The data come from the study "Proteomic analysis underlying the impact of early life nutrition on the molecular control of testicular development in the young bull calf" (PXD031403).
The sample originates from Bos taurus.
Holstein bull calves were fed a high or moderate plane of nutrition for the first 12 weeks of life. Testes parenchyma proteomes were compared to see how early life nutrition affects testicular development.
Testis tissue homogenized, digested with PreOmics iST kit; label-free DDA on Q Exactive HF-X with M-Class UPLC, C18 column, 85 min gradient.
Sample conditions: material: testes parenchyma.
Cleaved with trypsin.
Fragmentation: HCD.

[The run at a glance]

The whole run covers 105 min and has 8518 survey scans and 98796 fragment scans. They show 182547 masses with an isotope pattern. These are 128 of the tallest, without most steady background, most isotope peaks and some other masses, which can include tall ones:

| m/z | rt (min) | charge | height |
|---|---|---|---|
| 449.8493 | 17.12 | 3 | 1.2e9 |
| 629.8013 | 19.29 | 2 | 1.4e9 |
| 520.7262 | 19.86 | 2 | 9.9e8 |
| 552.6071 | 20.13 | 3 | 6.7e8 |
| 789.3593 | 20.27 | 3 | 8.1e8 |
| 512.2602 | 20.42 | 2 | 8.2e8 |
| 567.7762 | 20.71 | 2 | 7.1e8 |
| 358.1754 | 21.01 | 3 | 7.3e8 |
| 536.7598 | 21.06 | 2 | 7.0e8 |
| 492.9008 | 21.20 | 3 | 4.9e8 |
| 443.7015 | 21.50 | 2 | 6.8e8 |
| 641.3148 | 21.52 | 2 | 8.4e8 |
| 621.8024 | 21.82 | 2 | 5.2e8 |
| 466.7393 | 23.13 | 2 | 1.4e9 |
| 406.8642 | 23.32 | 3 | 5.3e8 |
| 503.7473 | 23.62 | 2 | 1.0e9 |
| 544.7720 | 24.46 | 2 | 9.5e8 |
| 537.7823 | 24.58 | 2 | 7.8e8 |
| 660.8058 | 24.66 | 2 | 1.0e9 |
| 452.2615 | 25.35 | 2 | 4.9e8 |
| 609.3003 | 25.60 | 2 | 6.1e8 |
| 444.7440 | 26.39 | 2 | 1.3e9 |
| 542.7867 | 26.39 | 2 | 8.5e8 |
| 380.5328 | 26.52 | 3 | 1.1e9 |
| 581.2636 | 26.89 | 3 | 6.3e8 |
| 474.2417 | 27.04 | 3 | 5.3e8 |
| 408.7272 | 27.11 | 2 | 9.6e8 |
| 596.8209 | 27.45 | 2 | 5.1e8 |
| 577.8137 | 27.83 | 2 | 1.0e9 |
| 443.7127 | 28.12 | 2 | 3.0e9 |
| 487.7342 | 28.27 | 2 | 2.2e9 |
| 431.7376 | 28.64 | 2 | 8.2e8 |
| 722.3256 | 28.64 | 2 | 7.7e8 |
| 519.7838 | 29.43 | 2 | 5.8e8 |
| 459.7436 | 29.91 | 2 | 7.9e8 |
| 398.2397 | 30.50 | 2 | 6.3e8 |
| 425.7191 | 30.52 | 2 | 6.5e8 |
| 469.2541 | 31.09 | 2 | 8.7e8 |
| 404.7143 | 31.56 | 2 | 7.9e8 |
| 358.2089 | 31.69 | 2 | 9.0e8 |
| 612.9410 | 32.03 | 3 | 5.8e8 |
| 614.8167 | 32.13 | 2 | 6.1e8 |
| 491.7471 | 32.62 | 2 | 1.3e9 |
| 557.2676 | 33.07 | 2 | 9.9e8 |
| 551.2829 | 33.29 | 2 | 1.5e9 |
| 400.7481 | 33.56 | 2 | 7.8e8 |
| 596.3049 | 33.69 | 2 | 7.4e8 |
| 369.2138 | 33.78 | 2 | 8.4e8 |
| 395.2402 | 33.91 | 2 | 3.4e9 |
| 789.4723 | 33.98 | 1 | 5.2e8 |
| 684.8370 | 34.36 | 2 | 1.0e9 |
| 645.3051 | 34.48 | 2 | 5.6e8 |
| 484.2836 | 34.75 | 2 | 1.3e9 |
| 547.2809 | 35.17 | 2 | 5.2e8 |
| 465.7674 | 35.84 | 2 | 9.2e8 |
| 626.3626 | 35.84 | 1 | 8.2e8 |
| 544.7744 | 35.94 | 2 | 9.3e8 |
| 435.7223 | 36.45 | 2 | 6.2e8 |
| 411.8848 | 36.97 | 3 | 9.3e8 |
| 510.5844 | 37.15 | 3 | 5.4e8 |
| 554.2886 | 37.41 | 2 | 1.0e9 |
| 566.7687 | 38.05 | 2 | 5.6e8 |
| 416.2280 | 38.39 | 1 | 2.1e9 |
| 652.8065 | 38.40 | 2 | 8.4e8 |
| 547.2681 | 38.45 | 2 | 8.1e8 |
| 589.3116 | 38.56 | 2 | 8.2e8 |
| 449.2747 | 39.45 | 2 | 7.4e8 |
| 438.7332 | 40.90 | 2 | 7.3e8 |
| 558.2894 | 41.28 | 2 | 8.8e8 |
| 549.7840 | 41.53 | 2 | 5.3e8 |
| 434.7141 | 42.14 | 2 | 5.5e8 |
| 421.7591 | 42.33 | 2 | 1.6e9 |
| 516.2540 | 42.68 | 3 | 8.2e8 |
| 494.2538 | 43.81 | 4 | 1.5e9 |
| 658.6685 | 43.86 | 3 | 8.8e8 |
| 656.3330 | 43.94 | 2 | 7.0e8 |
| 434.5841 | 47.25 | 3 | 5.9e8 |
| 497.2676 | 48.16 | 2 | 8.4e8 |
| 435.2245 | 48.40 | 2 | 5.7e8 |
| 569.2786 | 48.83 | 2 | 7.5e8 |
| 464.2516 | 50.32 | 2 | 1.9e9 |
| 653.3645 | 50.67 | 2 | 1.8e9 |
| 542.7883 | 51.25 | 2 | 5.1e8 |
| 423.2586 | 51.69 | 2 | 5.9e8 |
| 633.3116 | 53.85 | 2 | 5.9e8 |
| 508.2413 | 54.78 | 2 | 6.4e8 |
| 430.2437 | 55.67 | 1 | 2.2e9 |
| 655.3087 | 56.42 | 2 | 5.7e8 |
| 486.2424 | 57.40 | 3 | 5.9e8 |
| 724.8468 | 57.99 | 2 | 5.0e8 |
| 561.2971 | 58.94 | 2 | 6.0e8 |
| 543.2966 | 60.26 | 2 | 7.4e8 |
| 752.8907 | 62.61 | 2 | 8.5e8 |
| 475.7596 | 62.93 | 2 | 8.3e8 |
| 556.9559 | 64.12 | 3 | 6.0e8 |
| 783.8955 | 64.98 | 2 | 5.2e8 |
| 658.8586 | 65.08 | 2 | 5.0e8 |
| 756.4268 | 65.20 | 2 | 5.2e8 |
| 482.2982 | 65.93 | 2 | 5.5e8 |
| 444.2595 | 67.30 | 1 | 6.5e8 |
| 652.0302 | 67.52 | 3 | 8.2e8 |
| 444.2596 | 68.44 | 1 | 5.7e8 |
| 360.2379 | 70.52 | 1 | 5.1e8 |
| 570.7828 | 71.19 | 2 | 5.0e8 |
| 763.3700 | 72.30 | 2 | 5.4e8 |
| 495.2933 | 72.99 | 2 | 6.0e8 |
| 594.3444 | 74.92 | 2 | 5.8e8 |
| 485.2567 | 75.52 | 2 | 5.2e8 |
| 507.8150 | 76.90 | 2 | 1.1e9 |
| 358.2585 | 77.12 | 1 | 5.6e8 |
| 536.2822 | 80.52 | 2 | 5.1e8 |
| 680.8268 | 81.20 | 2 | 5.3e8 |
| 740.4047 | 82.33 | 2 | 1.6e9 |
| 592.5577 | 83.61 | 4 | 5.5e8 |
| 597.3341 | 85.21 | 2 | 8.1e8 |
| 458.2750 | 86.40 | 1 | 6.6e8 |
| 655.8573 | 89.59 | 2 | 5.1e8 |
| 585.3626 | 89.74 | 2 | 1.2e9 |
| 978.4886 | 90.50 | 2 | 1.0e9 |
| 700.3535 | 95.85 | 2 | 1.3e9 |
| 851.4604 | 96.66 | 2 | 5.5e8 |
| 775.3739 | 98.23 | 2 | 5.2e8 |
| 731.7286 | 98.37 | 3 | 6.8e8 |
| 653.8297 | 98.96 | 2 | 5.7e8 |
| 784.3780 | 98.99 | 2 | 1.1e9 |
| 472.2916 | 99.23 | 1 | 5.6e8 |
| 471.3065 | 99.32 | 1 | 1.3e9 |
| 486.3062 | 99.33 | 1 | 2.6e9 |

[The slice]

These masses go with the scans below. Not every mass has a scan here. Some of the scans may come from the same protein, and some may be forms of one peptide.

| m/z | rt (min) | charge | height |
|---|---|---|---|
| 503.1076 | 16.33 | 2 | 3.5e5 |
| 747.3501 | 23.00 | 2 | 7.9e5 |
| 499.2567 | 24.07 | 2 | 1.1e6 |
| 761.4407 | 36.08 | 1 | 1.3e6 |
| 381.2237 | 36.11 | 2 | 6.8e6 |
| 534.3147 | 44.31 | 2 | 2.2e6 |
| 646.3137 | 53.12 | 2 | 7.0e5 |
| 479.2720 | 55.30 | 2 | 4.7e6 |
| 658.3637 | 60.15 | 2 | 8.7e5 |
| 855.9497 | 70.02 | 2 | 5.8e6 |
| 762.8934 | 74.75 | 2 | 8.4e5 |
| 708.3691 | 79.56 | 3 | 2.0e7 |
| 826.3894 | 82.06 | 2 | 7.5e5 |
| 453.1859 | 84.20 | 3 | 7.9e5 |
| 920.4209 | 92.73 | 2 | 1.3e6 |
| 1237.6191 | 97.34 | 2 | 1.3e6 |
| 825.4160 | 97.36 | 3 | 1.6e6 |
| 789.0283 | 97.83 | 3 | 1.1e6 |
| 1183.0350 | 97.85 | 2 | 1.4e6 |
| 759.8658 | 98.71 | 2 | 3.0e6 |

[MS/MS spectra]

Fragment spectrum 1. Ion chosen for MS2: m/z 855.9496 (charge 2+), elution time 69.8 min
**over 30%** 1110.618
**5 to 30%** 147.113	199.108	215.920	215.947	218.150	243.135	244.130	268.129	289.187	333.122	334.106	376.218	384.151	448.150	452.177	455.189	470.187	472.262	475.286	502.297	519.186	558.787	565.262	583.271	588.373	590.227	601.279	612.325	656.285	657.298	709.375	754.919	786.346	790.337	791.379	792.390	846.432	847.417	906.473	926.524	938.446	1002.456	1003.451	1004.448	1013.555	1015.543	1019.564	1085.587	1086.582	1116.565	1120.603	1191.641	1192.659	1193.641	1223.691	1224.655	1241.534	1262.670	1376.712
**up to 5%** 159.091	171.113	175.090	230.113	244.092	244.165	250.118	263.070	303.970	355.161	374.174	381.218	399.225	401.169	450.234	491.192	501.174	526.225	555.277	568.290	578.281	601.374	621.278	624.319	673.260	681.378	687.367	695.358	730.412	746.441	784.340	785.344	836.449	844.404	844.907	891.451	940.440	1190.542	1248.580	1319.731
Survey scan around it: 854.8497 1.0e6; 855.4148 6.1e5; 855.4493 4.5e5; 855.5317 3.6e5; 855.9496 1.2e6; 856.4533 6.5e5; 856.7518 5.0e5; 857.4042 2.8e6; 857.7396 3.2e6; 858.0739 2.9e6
Ranking:
1) DSPTSLPSPVEVNLQK 0.99
From: Leucine-rich PPR motif-containing protein, mitochondrial (LRPPRC, A0AAA9SR44)
Peak annotations:
y(1) 147.113
internal-PTSL 399.225
b(4) 401.169
b(5)-H2O 470.187
y(4) 502.297
b(6)-H2O 583.271
b(6) 601.279
y(5) 601.374
y(6) 730.412
y(14) 2+ 754.919
y(8) 926.524
y(9) 1013.555
y(10) 1110.618
y(11) 1223.691
Likely co-fragmented peptide: SSSDRGEAPGPEAPIPQGFPENLSK [z=3] - y(6) 687.367, b(8) 790.337, y(8) 891.451, y(10) 1116.565, b(13) 1241.534

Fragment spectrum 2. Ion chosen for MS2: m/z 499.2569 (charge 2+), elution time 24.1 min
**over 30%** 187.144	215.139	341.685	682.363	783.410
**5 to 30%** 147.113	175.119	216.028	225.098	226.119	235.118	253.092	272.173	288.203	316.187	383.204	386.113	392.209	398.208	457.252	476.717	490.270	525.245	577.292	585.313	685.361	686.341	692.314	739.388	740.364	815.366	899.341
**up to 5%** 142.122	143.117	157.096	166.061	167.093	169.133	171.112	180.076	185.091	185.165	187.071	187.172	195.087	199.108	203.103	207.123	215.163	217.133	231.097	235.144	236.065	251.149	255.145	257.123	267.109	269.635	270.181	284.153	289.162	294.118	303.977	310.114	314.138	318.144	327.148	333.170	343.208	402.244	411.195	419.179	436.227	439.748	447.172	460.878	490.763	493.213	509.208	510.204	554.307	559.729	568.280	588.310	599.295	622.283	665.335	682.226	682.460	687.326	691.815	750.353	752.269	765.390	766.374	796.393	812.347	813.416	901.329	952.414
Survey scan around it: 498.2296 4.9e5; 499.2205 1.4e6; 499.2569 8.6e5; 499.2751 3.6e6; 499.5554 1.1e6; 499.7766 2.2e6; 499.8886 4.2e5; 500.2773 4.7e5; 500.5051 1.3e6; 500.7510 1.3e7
Ranking:
1) SPQPGELGGR 0.90
From: Peptide-N(4)-(N-acetyl-beta-glucosaminyl)asparagine amidase (NGLY1, E1BKB2)
Peak annotations:
a(2) 157.096
y(1) 175.119
b(2) 185.091
y(3) 289.162
y(8)-H2O 2+ 398.208
y(4) 402.244
y(6) 588.310
y(7) 685.361
b(8) 766.374
y(8)-NH3 796.393
y(8) 813.416

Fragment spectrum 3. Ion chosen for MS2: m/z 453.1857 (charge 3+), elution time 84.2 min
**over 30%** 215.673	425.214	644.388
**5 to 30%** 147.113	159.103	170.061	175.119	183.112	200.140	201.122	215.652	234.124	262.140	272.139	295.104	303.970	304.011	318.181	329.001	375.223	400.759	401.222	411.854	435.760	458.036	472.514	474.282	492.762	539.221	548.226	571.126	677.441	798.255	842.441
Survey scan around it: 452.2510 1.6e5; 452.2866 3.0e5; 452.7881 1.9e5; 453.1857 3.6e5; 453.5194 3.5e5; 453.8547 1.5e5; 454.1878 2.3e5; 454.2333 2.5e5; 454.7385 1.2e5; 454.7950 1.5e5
Ranking: unassigned

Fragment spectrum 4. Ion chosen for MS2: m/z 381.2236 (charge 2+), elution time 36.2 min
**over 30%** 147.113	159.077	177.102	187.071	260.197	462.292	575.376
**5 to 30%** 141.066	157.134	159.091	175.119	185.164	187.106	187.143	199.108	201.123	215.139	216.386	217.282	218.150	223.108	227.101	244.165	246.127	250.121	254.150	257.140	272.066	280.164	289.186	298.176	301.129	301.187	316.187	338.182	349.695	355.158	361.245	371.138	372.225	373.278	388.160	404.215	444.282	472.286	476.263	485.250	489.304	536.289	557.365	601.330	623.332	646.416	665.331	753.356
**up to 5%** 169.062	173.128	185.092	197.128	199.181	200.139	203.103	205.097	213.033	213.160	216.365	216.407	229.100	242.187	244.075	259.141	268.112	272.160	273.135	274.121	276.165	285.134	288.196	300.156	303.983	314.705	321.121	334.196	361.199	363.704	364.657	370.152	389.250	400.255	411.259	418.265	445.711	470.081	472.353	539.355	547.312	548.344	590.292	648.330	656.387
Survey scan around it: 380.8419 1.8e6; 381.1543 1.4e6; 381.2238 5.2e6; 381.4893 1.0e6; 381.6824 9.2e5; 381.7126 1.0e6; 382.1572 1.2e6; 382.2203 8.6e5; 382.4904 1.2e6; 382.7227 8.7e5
Ranking:
1) DALTTLK 0.99
From: Leucine-rich PPR motif-containing protein, mitochondrial (LRPPRC, A0AAA9SR44)
Peak annotations:
y(1) 147.113
a(2) 159.077
b(2)-H2O 169.062
internal-TT-H2O 185.092
b(2) 187.071
internal-LT-CO 187.143
internal-LT-H2O 197.128
internal-TT 203.103
internal-LT 215.139
y(2)-H2O 242.187
y(2) 260.197
a(3) 272.160
internal-LTT-H2O 298.176
b(3) 300.156
y(6)-H2O 2+ 314.705
internal-LTT 316.187
y(3) 361.245
y(4)-H2O 444.282
y(4) 462.292
y(5)-H2O 557.365
y(5) 575.376
y(6) 646.416
Likely co-fragmented peptide: SYHYWDAAK [z=3] - y(2) 218.150, y(3) 289.186, b(3) 388.160, y(4) 404.215, y(5) 590.292, y(6) 753.356

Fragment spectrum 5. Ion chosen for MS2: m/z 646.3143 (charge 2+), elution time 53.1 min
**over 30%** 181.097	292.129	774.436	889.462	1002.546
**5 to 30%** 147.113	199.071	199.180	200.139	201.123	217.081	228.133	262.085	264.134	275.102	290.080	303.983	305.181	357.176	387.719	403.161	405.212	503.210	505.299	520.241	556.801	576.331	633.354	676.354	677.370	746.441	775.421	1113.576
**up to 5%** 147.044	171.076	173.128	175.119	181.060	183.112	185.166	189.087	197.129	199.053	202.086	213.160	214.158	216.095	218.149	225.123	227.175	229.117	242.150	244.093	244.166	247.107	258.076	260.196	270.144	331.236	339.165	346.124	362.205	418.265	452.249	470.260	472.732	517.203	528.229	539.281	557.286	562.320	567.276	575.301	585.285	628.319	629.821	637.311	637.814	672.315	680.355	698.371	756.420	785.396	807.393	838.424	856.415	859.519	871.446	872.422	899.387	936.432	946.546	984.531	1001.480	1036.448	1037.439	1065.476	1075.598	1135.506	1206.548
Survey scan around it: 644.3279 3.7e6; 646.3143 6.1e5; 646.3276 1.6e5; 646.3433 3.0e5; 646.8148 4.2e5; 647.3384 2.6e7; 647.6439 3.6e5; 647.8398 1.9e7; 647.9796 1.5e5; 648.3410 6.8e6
Ranking:
1) C(cam)ELNVTEDALK 0.99
From: ATP-dependent clpX-like chaperone, mitochondrial (CLPX, F1N155)
Peak annotations:
y(1) 147.113
y(2) 260.196
a(2) 262.085
b(2) 290.080
y(3) 331.236
internal-ELN-H2O 339.165
internal-TED 346.124
internal-ELN 357.176
b(3) 403.161
b(4) 517.203
y(5)-H2O 557.286
y(5) 575.301
precursor-H2O 2+ 637.311
precursor-H2O 2+ isotope 637.814
y(6) 676.354
y(7) 775.421
y(8)-H2O 871.446
y(8)-NH3 872.422
y(8) 889.462
y(9)-H2O 984.531
y(9) 1002.546
y(10)-H2O 1113.576

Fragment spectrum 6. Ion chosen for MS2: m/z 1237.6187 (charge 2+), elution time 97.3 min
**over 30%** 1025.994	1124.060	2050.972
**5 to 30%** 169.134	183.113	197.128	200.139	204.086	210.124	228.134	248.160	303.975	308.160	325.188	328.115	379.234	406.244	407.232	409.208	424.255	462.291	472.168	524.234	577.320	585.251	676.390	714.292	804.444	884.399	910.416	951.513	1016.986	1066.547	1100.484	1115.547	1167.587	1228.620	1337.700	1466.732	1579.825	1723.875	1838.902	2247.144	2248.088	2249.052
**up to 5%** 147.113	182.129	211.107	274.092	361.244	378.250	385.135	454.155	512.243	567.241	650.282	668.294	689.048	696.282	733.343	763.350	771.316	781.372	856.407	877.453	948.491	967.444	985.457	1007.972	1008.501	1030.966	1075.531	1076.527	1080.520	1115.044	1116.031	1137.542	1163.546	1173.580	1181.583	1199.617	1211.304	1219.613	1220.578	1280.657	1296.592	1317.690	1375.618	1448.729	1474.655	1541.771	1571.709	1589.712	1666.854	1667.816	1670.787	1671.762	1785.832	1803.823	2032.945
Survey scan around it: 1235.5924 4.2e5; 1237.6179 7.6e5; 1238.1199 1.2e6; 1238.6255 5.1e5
Ranking:
1) QVPVPDDGSLEGLTDFQVDTLTK 0.99
From: Tapasin-related protein (TAPBPL, F1N3G5)
Peak annotations:
y(1) 147.113
internal-VP-CO 169.134
internal-VP 197.128
a(2) 200.139
b(2)-H2O 210.124
b(2)-NH3 211.107
b(2) 228.134
y(2) 248.160
b(3)-NH3 308.160
b(3) 325.188
internal-PDD 328.115
y(3) 361.244
internal-PDDG 385.135
b(4)-H2O 406.244
b(4)-NH3 407.232
internal-PVPD 409.208
b(4) 424.255
y(4) 462.291
internal-PDDGS 472.168
internal-PVPDD 524.234
y(5) 577.320
internal-PDDGSL 585.251
y(6) 676.390
b(7)-H2O 733.343
y(7) 804.444
y(8) 951.513
b(10) 1008.501
y(19)-H2O 2+ 1016.986
y(19) 2+ 1025.994
y(9) 1066.547
y(20) 2+ 1075.531
y(21)-H2O 2+ 1115.044
y(21)-NH3 2+ 1115.547
y(21) 2+ 1124.060
b(11) 1137.542
y(10) 1167.587
y(22) 2+ 1173.580
precursor-H2O 2+ 1228.620
y(12) 1337.700
y(13)-H2O 1448.729
y(13) 1466.732
y(14) 1579.825
y(15) 1666.854
b(16) 1670.787
y(16) 1723.875
y(17) 1838.902
y(19) 2050.972

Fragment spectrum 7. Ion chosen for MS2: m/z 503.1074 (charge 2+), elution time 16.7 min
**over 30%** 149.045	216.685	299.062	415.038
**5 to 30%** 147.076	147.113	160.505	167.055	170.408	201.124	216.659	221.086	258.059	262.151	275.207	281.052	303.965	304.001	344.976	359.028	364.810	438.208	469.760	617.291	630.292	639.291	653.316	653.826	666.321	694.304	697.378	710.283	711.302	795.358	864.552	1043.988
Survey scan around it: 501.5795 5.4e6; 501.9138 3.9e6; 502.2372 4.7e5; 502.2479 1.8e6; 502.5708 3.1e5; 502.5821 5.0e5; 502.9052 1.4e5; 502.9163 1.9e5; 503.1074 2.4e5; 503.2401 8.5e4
Ranking: none found

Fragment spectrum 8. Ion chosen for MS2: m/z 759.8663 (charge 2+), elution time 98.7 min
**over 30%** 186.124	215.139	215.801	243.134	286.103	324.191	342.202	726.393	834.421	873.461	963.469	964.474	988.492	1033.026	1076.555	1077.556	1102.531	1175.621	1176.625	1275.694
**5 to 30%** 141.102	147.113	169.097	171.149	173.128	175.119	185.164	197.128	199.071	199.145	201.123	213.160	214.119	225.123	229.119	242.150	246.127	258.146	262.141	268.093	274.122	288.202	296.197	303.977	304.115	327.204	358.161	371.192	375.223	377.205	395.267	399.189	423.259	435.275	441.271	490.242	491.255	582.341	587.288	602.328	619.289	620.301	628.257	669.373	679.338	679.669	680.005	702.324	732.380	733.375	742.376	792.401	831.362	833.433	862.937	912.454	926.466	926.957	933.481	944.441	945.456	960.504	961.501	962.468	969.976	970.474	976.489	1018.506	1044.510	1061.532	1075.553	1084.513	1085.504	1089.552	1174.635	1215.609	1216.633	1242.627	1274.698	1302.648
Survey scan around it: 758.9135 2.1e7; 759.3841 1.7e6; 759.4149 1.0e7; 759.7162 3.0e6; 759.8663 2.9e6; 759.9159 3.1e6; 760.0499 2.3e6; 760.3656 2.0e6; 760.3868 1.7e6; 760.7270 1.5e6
Ranking:
1) ESSLNDFGSFFLR 0.99
From: Leucine-rich PPR motif-containing protein, mitochondrial (LRPPRC, A0AAA9SR44)
Peak annotations:
y(1) 175.119
b(2)-H2O 199.071
b(3)-H2O 286.103
y(2) 288.202
b(3) 304.115
b(4)-H2O 399.189
y(3) 435.275
y(4) 582.341
b(6)-H2O 628.257
y(5) 669.373
y(6) 726.393
y(7) 873.461
y(8)-H2O 970.474
y(8) 988.492
y(9)-H2O 1084.513
y(9)-NH3 1085.504
y(9) 1102.531
y(10) 1215.609
y(11) 1302.648
Likely co-fragmented peptide: EIVVLETLEDIDK [z=2] - y(1) 147.113, b(2) 243.134, y(2) 262.141, b(3) 342.202, y(3) 375.223, b(4) 441.271, y(5) 619.289, y(6) 732.380, y(8) 962.468, y(9) 1075.553

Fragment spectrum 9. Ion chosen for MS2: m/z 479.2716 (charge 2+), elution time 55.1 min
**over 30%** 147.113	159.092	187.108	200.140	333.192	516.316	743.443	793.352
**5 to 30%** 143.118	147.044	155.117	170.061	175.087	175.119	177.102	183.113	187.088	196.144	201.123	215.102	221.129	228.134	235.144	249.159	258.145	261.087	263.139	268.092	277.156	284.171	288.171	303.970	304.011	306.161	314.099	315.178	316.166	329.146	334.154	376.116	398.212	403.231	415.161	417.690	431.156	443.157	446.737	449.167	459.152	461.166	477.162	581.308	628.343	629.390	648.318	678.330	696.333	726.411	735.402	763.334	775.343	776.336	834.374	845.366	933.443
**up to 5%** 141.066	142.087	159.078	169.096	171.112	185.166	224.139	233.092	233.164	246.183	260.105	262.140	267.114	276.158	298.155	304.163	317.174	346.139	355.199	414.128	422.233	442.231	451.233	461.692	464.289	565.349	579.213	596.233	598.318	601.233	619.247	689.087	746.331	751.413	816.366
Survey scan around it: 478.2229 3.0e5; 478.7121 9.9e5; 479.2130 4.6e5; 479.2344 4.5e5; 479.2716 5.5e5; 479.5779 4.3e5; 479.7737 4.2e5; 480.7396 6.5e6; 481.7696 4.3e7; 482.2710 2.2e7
Ranking:
1) DVNILVER 0.99
From: Leucine-rich PPR motif-containing protein, mitochondrial (LRPPRC, A0AAA9SR44)
Peak annotations:
y(1) 175.119
a(2) 187.108
b(2) 215.102
y(2) 304.163
b(3) 329.146
y(3) 403.231
b(4) 442.231
y(4) 516.316
y(6)-NH3 726.411
y(6) 743.443

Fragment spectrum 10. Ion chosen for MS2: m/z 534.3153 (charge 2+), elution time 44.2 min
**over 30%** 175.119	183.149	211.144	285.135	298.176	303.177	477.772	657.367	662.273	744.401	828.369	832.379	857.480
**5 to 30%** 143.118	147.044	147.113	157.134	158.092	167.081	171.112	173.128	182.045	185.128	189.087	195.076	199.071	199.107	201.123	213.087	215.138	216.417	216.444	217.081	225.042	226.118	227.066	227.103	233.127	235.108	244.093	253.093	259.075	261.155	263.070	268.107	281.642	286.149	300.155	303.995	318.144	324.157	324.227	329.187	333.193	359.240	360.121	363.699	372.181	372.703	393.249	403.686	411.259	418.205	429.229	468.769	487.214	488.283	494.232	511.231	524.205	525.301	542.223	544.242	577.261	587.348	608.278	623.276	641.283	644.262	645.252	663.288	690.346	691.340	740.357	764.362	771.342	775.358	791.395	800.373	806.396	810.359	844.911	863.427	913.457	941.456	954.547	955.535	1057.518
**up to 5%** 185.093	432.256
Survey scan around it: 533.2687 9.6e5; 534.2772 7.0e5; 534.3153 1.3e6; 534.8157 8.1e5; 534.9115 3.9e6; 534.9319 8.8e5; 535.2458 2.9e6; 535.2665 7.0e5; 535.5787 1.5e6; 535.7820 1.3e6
Ranking:
1) LPLSPQGTVR 0.99
From: Tapasin-related protein (TAPBPL, F1N3G5)
Peak annotations:
y(1)-NH3 158.092
y(1) 175.119
a(2) 183.149
b(2) 211.144
internal-PLS 298.176
b(3) 324.227
y(6) 2+ 329.187
y(7)-H2O 2+ 363.699
y(7) 2+ 372.703
b(4)-H2O 393.249
b(4) 411.259
y(4) 432.256
y(9)-H2O 2+ 468.769
y(9) 2+ 477.772
y(6) 657.367
y(7) 744.401
y(8) 857.480
Likely co-fragmented peptide: FHPEPYGLEDDQR [z=3] - b(2) 285.135, y(2) 303.177, y(3) 418.205, b(4) 511.231, b(5) 608.278, y(5) 662.273, b(6) 771.342, y(6) 775.358, b(7) 828.369, y(7) 832.379, b(8) 941.456

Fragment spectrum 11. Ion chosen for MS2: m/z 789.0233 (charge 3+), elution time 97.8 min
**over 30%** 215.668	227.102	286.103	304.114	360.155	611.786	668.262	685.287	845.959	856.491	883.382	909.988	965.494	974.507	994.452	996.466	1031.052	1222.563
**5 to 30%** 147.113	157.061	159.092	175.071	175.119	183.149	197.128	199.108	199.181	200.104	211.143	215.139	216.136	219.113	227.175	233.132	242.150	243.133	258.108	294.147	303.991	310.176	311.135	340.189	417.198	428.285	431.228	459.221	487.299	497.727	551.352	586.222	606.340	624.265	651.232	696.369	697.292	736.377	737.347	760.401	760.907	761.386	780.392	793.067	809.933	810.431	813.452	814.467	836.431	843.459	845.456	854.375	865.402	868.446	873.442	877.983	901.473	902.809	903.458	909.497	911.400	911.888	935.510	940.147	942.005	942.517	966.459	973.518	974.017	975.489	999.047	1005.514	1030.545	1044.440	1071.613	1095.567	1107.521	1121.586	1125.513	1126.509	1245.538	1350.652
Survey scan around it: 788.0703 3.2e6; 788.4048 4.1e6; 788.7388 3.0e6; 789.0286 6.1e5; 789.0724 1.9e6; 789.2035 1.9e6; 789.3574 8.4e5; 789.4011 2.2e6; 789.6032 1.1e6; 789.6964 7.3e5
Ranking:
1) NNNQDVPFDVPELWYEEEK 0.99
From: Leucine-rich PPR motif-containing protein, mitochondrial (LRPPRC, A0AAA9SR44)
Peak annotations:
y(1) 147.113
Imm-W 159.092
internal-PEL 340.189
internal-PFD 360.155
internal-DVPF 459.221
b(5) 586.222
y(9) 2+ 611.786
b(6)-NH3 668.262
b(6) 685.287
y(6) 883.382
b(8)-H2O 911.400
y(7) 996.466
b(9) 1044.440
y(8) 1125.513
y(8) isotope 1126.509
y(9) 1222.563

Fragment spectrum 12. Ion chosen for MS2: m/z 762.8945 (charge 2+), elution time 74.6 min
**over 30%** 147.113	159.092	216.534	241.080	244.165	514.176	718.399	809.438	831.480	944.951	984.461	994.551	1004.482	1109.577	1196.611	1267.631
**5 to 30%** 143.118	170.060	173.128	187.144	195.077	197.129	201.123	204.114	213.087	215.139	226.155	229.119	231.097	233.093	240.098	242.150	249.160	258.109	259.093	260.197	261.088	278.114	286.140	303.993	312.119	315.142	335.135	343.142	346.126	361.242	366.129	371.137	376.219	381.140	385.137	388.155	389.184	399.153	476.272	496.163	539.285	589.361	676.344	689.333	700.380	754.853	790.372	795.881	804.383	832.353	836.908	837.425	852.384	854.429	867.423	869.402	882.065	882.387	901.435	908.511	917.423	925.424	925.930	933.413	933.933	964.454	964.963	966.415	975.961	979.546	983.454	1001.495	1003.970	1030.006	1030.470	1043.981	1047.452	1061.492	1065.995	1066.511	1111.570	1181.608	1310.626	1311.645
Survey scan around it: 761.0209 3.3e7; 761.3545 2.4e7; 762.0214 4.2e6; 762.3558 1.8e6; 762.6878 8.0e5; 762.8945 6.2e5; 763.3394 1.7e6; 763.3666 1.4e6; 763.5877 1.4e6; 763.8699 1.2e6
Ranking:
1) ITEDSAVTTFEALK 0.90
From: E3 ubiquitin-protein ligase RNF220 (RNF220, Q08DV5)
Peak annotations:
y(1) 147.113
a(2) 187.144
b(2)-H2O 197.129
b(2) 215.139
y(2) 260.197
y(7) 809.438
y(8) 908.511
y(9) 979.546
y(11) 1181.608
Likely co-fragmented peptide: EEASDYLELDTIK [z=2] - b(2) 259.093, y(3) 361.242, y(4) 476.272, y(6) 718.399, y(7) 831.480, y(8) 994.551, y(9) 1109.577, y(10) 1196.611

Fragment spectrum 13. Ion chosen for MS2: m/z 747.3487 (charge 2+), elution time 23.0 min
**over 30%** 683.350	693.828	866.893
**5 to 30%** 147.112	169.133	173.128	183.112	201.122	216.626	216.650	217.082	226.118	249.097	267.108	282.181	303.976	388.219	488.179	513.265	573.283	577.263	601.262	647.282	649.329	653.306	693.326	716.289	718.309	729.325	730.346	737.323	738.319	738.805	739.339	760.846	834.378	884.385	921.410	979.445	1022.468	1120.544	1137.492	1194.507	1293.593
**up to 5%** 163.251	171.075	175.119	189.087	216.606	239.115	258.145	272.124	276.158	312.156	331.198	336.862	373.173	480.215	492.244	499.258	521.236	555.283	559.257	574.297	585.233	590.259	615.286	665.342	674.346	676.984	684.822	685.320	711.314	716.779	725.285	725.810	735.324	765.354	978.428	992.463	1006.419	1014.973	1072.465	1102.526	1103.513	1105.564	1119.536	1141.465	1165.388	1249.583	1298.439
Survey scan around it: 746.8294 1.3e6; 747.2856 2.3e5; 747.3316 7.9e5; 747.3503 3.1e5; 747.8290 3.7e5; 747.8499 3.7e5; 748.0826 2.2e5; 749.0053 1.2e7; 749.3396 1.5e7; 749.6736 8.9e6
Ranking:
1) VTVGDTSC(cam)TGQGPSK 0.99
From: RISC-loading complex subunit TARBP2 (TARBP2, Q0IIG6)
Peak annotations:
y(1) 147.112
a(2) 173.128
b(2)-H2O 183.112
b(2) 201.122
internal-TVG 258.145
internal-VGD 272.124
b(3)-H2O 282.181
y(3) 331.198
internal-TVGD 373.173
y(4) 388.219
y(5)-NH3 499.258
b(6)-H2O 555.283
b(6) 573.283
y(13) 2+ 647.282
y(7) 674.346
y(8) 834.378
b(9) 921.410
b(10) 978.428
y(10) 1022.468
y(11) 1137.492
y(12) 1194.507
y(13) 1293.593

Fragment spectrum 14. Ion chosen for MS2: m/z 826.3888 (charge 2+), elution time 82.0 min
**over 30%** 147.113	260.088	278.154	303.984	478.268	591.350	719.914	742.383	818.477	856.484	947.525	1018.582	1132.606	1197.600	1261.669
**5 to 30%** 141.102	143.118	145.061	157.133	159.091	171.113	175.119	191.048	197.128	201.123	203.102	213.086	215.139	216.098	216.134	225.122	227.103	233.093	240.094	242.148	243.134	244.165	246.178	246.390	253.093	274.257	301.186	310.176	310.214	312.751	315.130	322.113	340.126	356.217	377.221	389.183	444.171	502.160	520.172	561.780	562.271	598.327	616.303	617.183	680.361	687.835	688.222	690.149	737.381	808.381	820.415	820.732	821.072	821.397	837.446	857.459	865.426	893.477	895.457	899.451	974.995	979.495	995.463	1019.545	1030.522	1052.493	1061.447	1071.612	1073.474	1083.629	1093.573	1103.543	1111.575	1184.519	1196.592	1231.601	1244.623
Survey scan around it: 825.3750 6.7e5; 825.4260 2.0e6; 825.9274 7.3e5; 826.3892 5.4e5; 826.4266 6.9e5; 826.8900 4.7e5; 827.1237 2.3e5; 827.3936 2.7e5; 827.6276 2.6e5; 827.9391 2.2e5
Ranking:
1) SGDMENAENILTVMK 0.99
From: Leucine-rich PPR motif-containing protein, mitochondrial (LRPPRC, A0AAA9SR44)
Peak annotations:
b(2) 145.061
y(1) 147.113
b(3) 260.088
y(2) 278.154
internal-ENA 315.130
y(3) 377.221
internal-ENAE 444.171
y(4) 478.268
b(5)-H2O 502.160
b(5) 520.172
y(5) 591.350
b(6)-NH3 617.183
y(12)-H2O 2+ 687.835
b(7)-NH3 688.222
y(7) 818.477
y(8) 947.525
y(10) 1132.606
y(11)-NH3 1244.623

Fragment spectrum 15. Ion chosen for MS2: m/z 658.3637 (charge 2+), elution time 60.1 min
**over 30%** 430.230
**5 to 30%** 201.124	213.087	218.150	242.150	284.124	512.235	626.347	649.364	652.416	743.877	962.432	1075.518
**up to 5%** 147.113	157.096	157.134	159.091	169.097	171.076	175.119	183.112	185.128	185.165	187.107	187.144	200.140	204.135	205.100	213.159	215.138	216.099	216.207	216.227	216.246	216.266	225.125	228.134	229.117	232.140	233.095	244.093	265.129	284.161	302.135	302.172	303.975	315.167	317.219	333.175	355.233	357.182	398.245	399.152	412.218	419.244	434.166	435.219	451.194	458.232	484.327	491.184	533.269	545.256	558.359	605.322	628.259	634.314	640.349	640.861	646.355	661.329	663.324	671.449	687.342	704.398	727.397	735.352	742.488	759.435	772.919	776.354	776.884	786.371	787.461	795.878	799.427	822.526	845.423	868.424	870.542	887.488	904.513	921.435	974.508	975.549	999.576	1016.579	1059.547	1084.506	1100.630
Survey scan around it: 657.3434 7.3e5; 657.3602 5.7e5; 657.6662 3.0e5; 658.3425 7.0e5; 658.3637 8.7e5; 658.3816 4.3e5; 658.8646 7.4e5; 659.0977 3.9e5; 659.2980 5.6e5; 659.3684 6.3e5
Ranking:
1) QSTEQAIQLLGK 0.90
From: Iduronate 2-sulfatase (IDS, A0AAA9SE69)
Peak annotations:
y(1) 147.113
y(2)-NH3 187.107
y(2) 204.135
b(2) 216.099
y(3) 317.219
y(5) 558.359
b(6)-NH3 628.259
precursor-H2O 2+ 649.364
y(6) 671.449
y(7) 742.488
b(8)-H2O 868.424
y(8) 870.542
y(9) 999.576
y(10) 1100.630

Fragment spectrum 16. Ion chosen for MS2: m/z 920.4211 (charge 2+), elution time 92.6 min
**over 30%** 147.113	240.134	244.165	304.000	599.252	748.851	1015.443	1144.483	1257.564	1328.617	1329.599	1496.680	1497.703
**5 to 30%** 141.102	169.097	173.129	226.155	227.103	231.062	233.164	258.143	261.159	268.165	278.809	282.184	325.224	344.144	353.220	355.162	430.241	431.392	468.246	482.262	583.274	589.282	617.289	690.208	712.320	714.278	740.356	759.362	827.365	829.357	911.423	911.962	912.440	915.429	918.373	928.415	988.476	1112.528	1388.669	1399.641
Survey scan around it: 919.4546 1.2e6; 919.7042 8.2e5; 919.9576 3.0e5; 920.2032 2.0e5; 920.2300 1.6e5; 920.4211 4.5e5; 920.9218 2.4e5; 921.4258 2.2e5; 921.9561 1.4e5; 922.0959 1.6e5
Ranking:
1) DDLPAALESTIDC(cam)YEK 0.99
From: Leucine-rich PPR motif-containing protein, mitochondrial (LRPPRC, A0AAA9SR44)
Peak annotations:
internal-PA-CO 141.102
y(1) 147.113
internal-PA 169.097
b(2) 231.062
internal-PAA 240.134
y(2)-H2O 258.143
internal-LPA 282.184
b(3) 344.144
internal-LPAA 353.220
internal-PAALE 482.262
b(6) 583.274
y(4) 599.252
y(5) 714.278
y(13) 2+ 748.851
y(6) 827.365
precursor-H2O 2+ 911.423
b(9) 912.440
y(7) 928.415
y(8) 1015.443
y(9) 1144.483
y(10) 1257.564
y(11) 1328.617
y(12) 1399.641
y(13) 1496.680

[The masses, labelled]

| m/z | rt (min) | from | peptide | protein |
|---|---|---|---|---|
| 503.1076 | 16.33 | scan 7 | no label | - |
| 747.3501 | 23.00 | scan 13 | VTVGDTSC(cam)TGQGPSK | TARBP2 |
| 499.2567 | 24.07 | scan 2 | SPQPGELGGR | NGLY1 |
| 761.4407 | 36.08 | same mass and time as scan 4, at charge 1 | DALTTLK | LRPPRC |
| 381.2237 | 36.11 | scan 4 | DALTTLK | LRPPRC |
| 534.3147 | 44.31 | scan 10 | LPLSPQGTVR | TAPBPL |
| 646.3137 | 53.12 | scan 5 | C(cam)ELNVTEDALK | CLPX |
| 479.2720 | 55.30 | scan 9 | DVNILVER | LRPPRC |
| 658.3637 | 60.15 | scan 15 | QSTEQAIQLLGK | IDS |
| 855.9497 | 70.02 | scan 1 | DSPTSLPSPVEVNLQK | LRPPRC |
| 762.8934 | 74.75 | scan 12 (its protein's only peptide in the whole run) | ITEDSAVTTFEALK | RNF220 (rests on one peptide) |
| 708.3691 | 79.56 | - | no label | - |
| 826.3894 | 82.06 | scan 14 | SGDMENAENILTVMK | LRPPRC |
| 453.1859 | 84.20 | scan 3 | no label | - |
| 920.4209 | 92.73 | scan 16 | DDLPAALESTIDC(cam)YEK | LRPPRC |
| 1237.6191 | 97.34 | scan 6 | QVPVPDDGSLEGLTDFQVDTLTK | TAPBPL |
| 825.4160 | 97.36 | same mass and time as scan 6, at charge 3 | QVPVPDDGSLEGLTDFQVDTLTK | TAPBPL |
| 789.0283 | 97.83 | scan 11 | NNNQDVPFDVPELWYEEEK | LRPPRC |
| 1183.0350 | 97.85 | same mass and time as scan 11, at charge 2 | NNNQDVPFDVPELWYEEEK | LRPPRC |
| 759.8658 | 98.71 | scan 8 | ESSLNDFGSFFLR | LRPPRC |

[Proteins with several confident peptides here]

- Scans 1, 4, 8, 9, 11, 14 and 16: 7 peptides of Leucine-rich PPR motif-containing protein, mitochondrial (LRPPRC, A0AAA9SR44). These scans cover residues 246-260, 367-379, 652-659, 847-862, 1013-1047 and 1132-1138 of its 1404 residues.
- Scans 6 and 10: 2 peptides of Tapasin-related protein (TAPBPL, F1N3G5). These scans cover residues 61-83 and 173-182 of its 442 residues.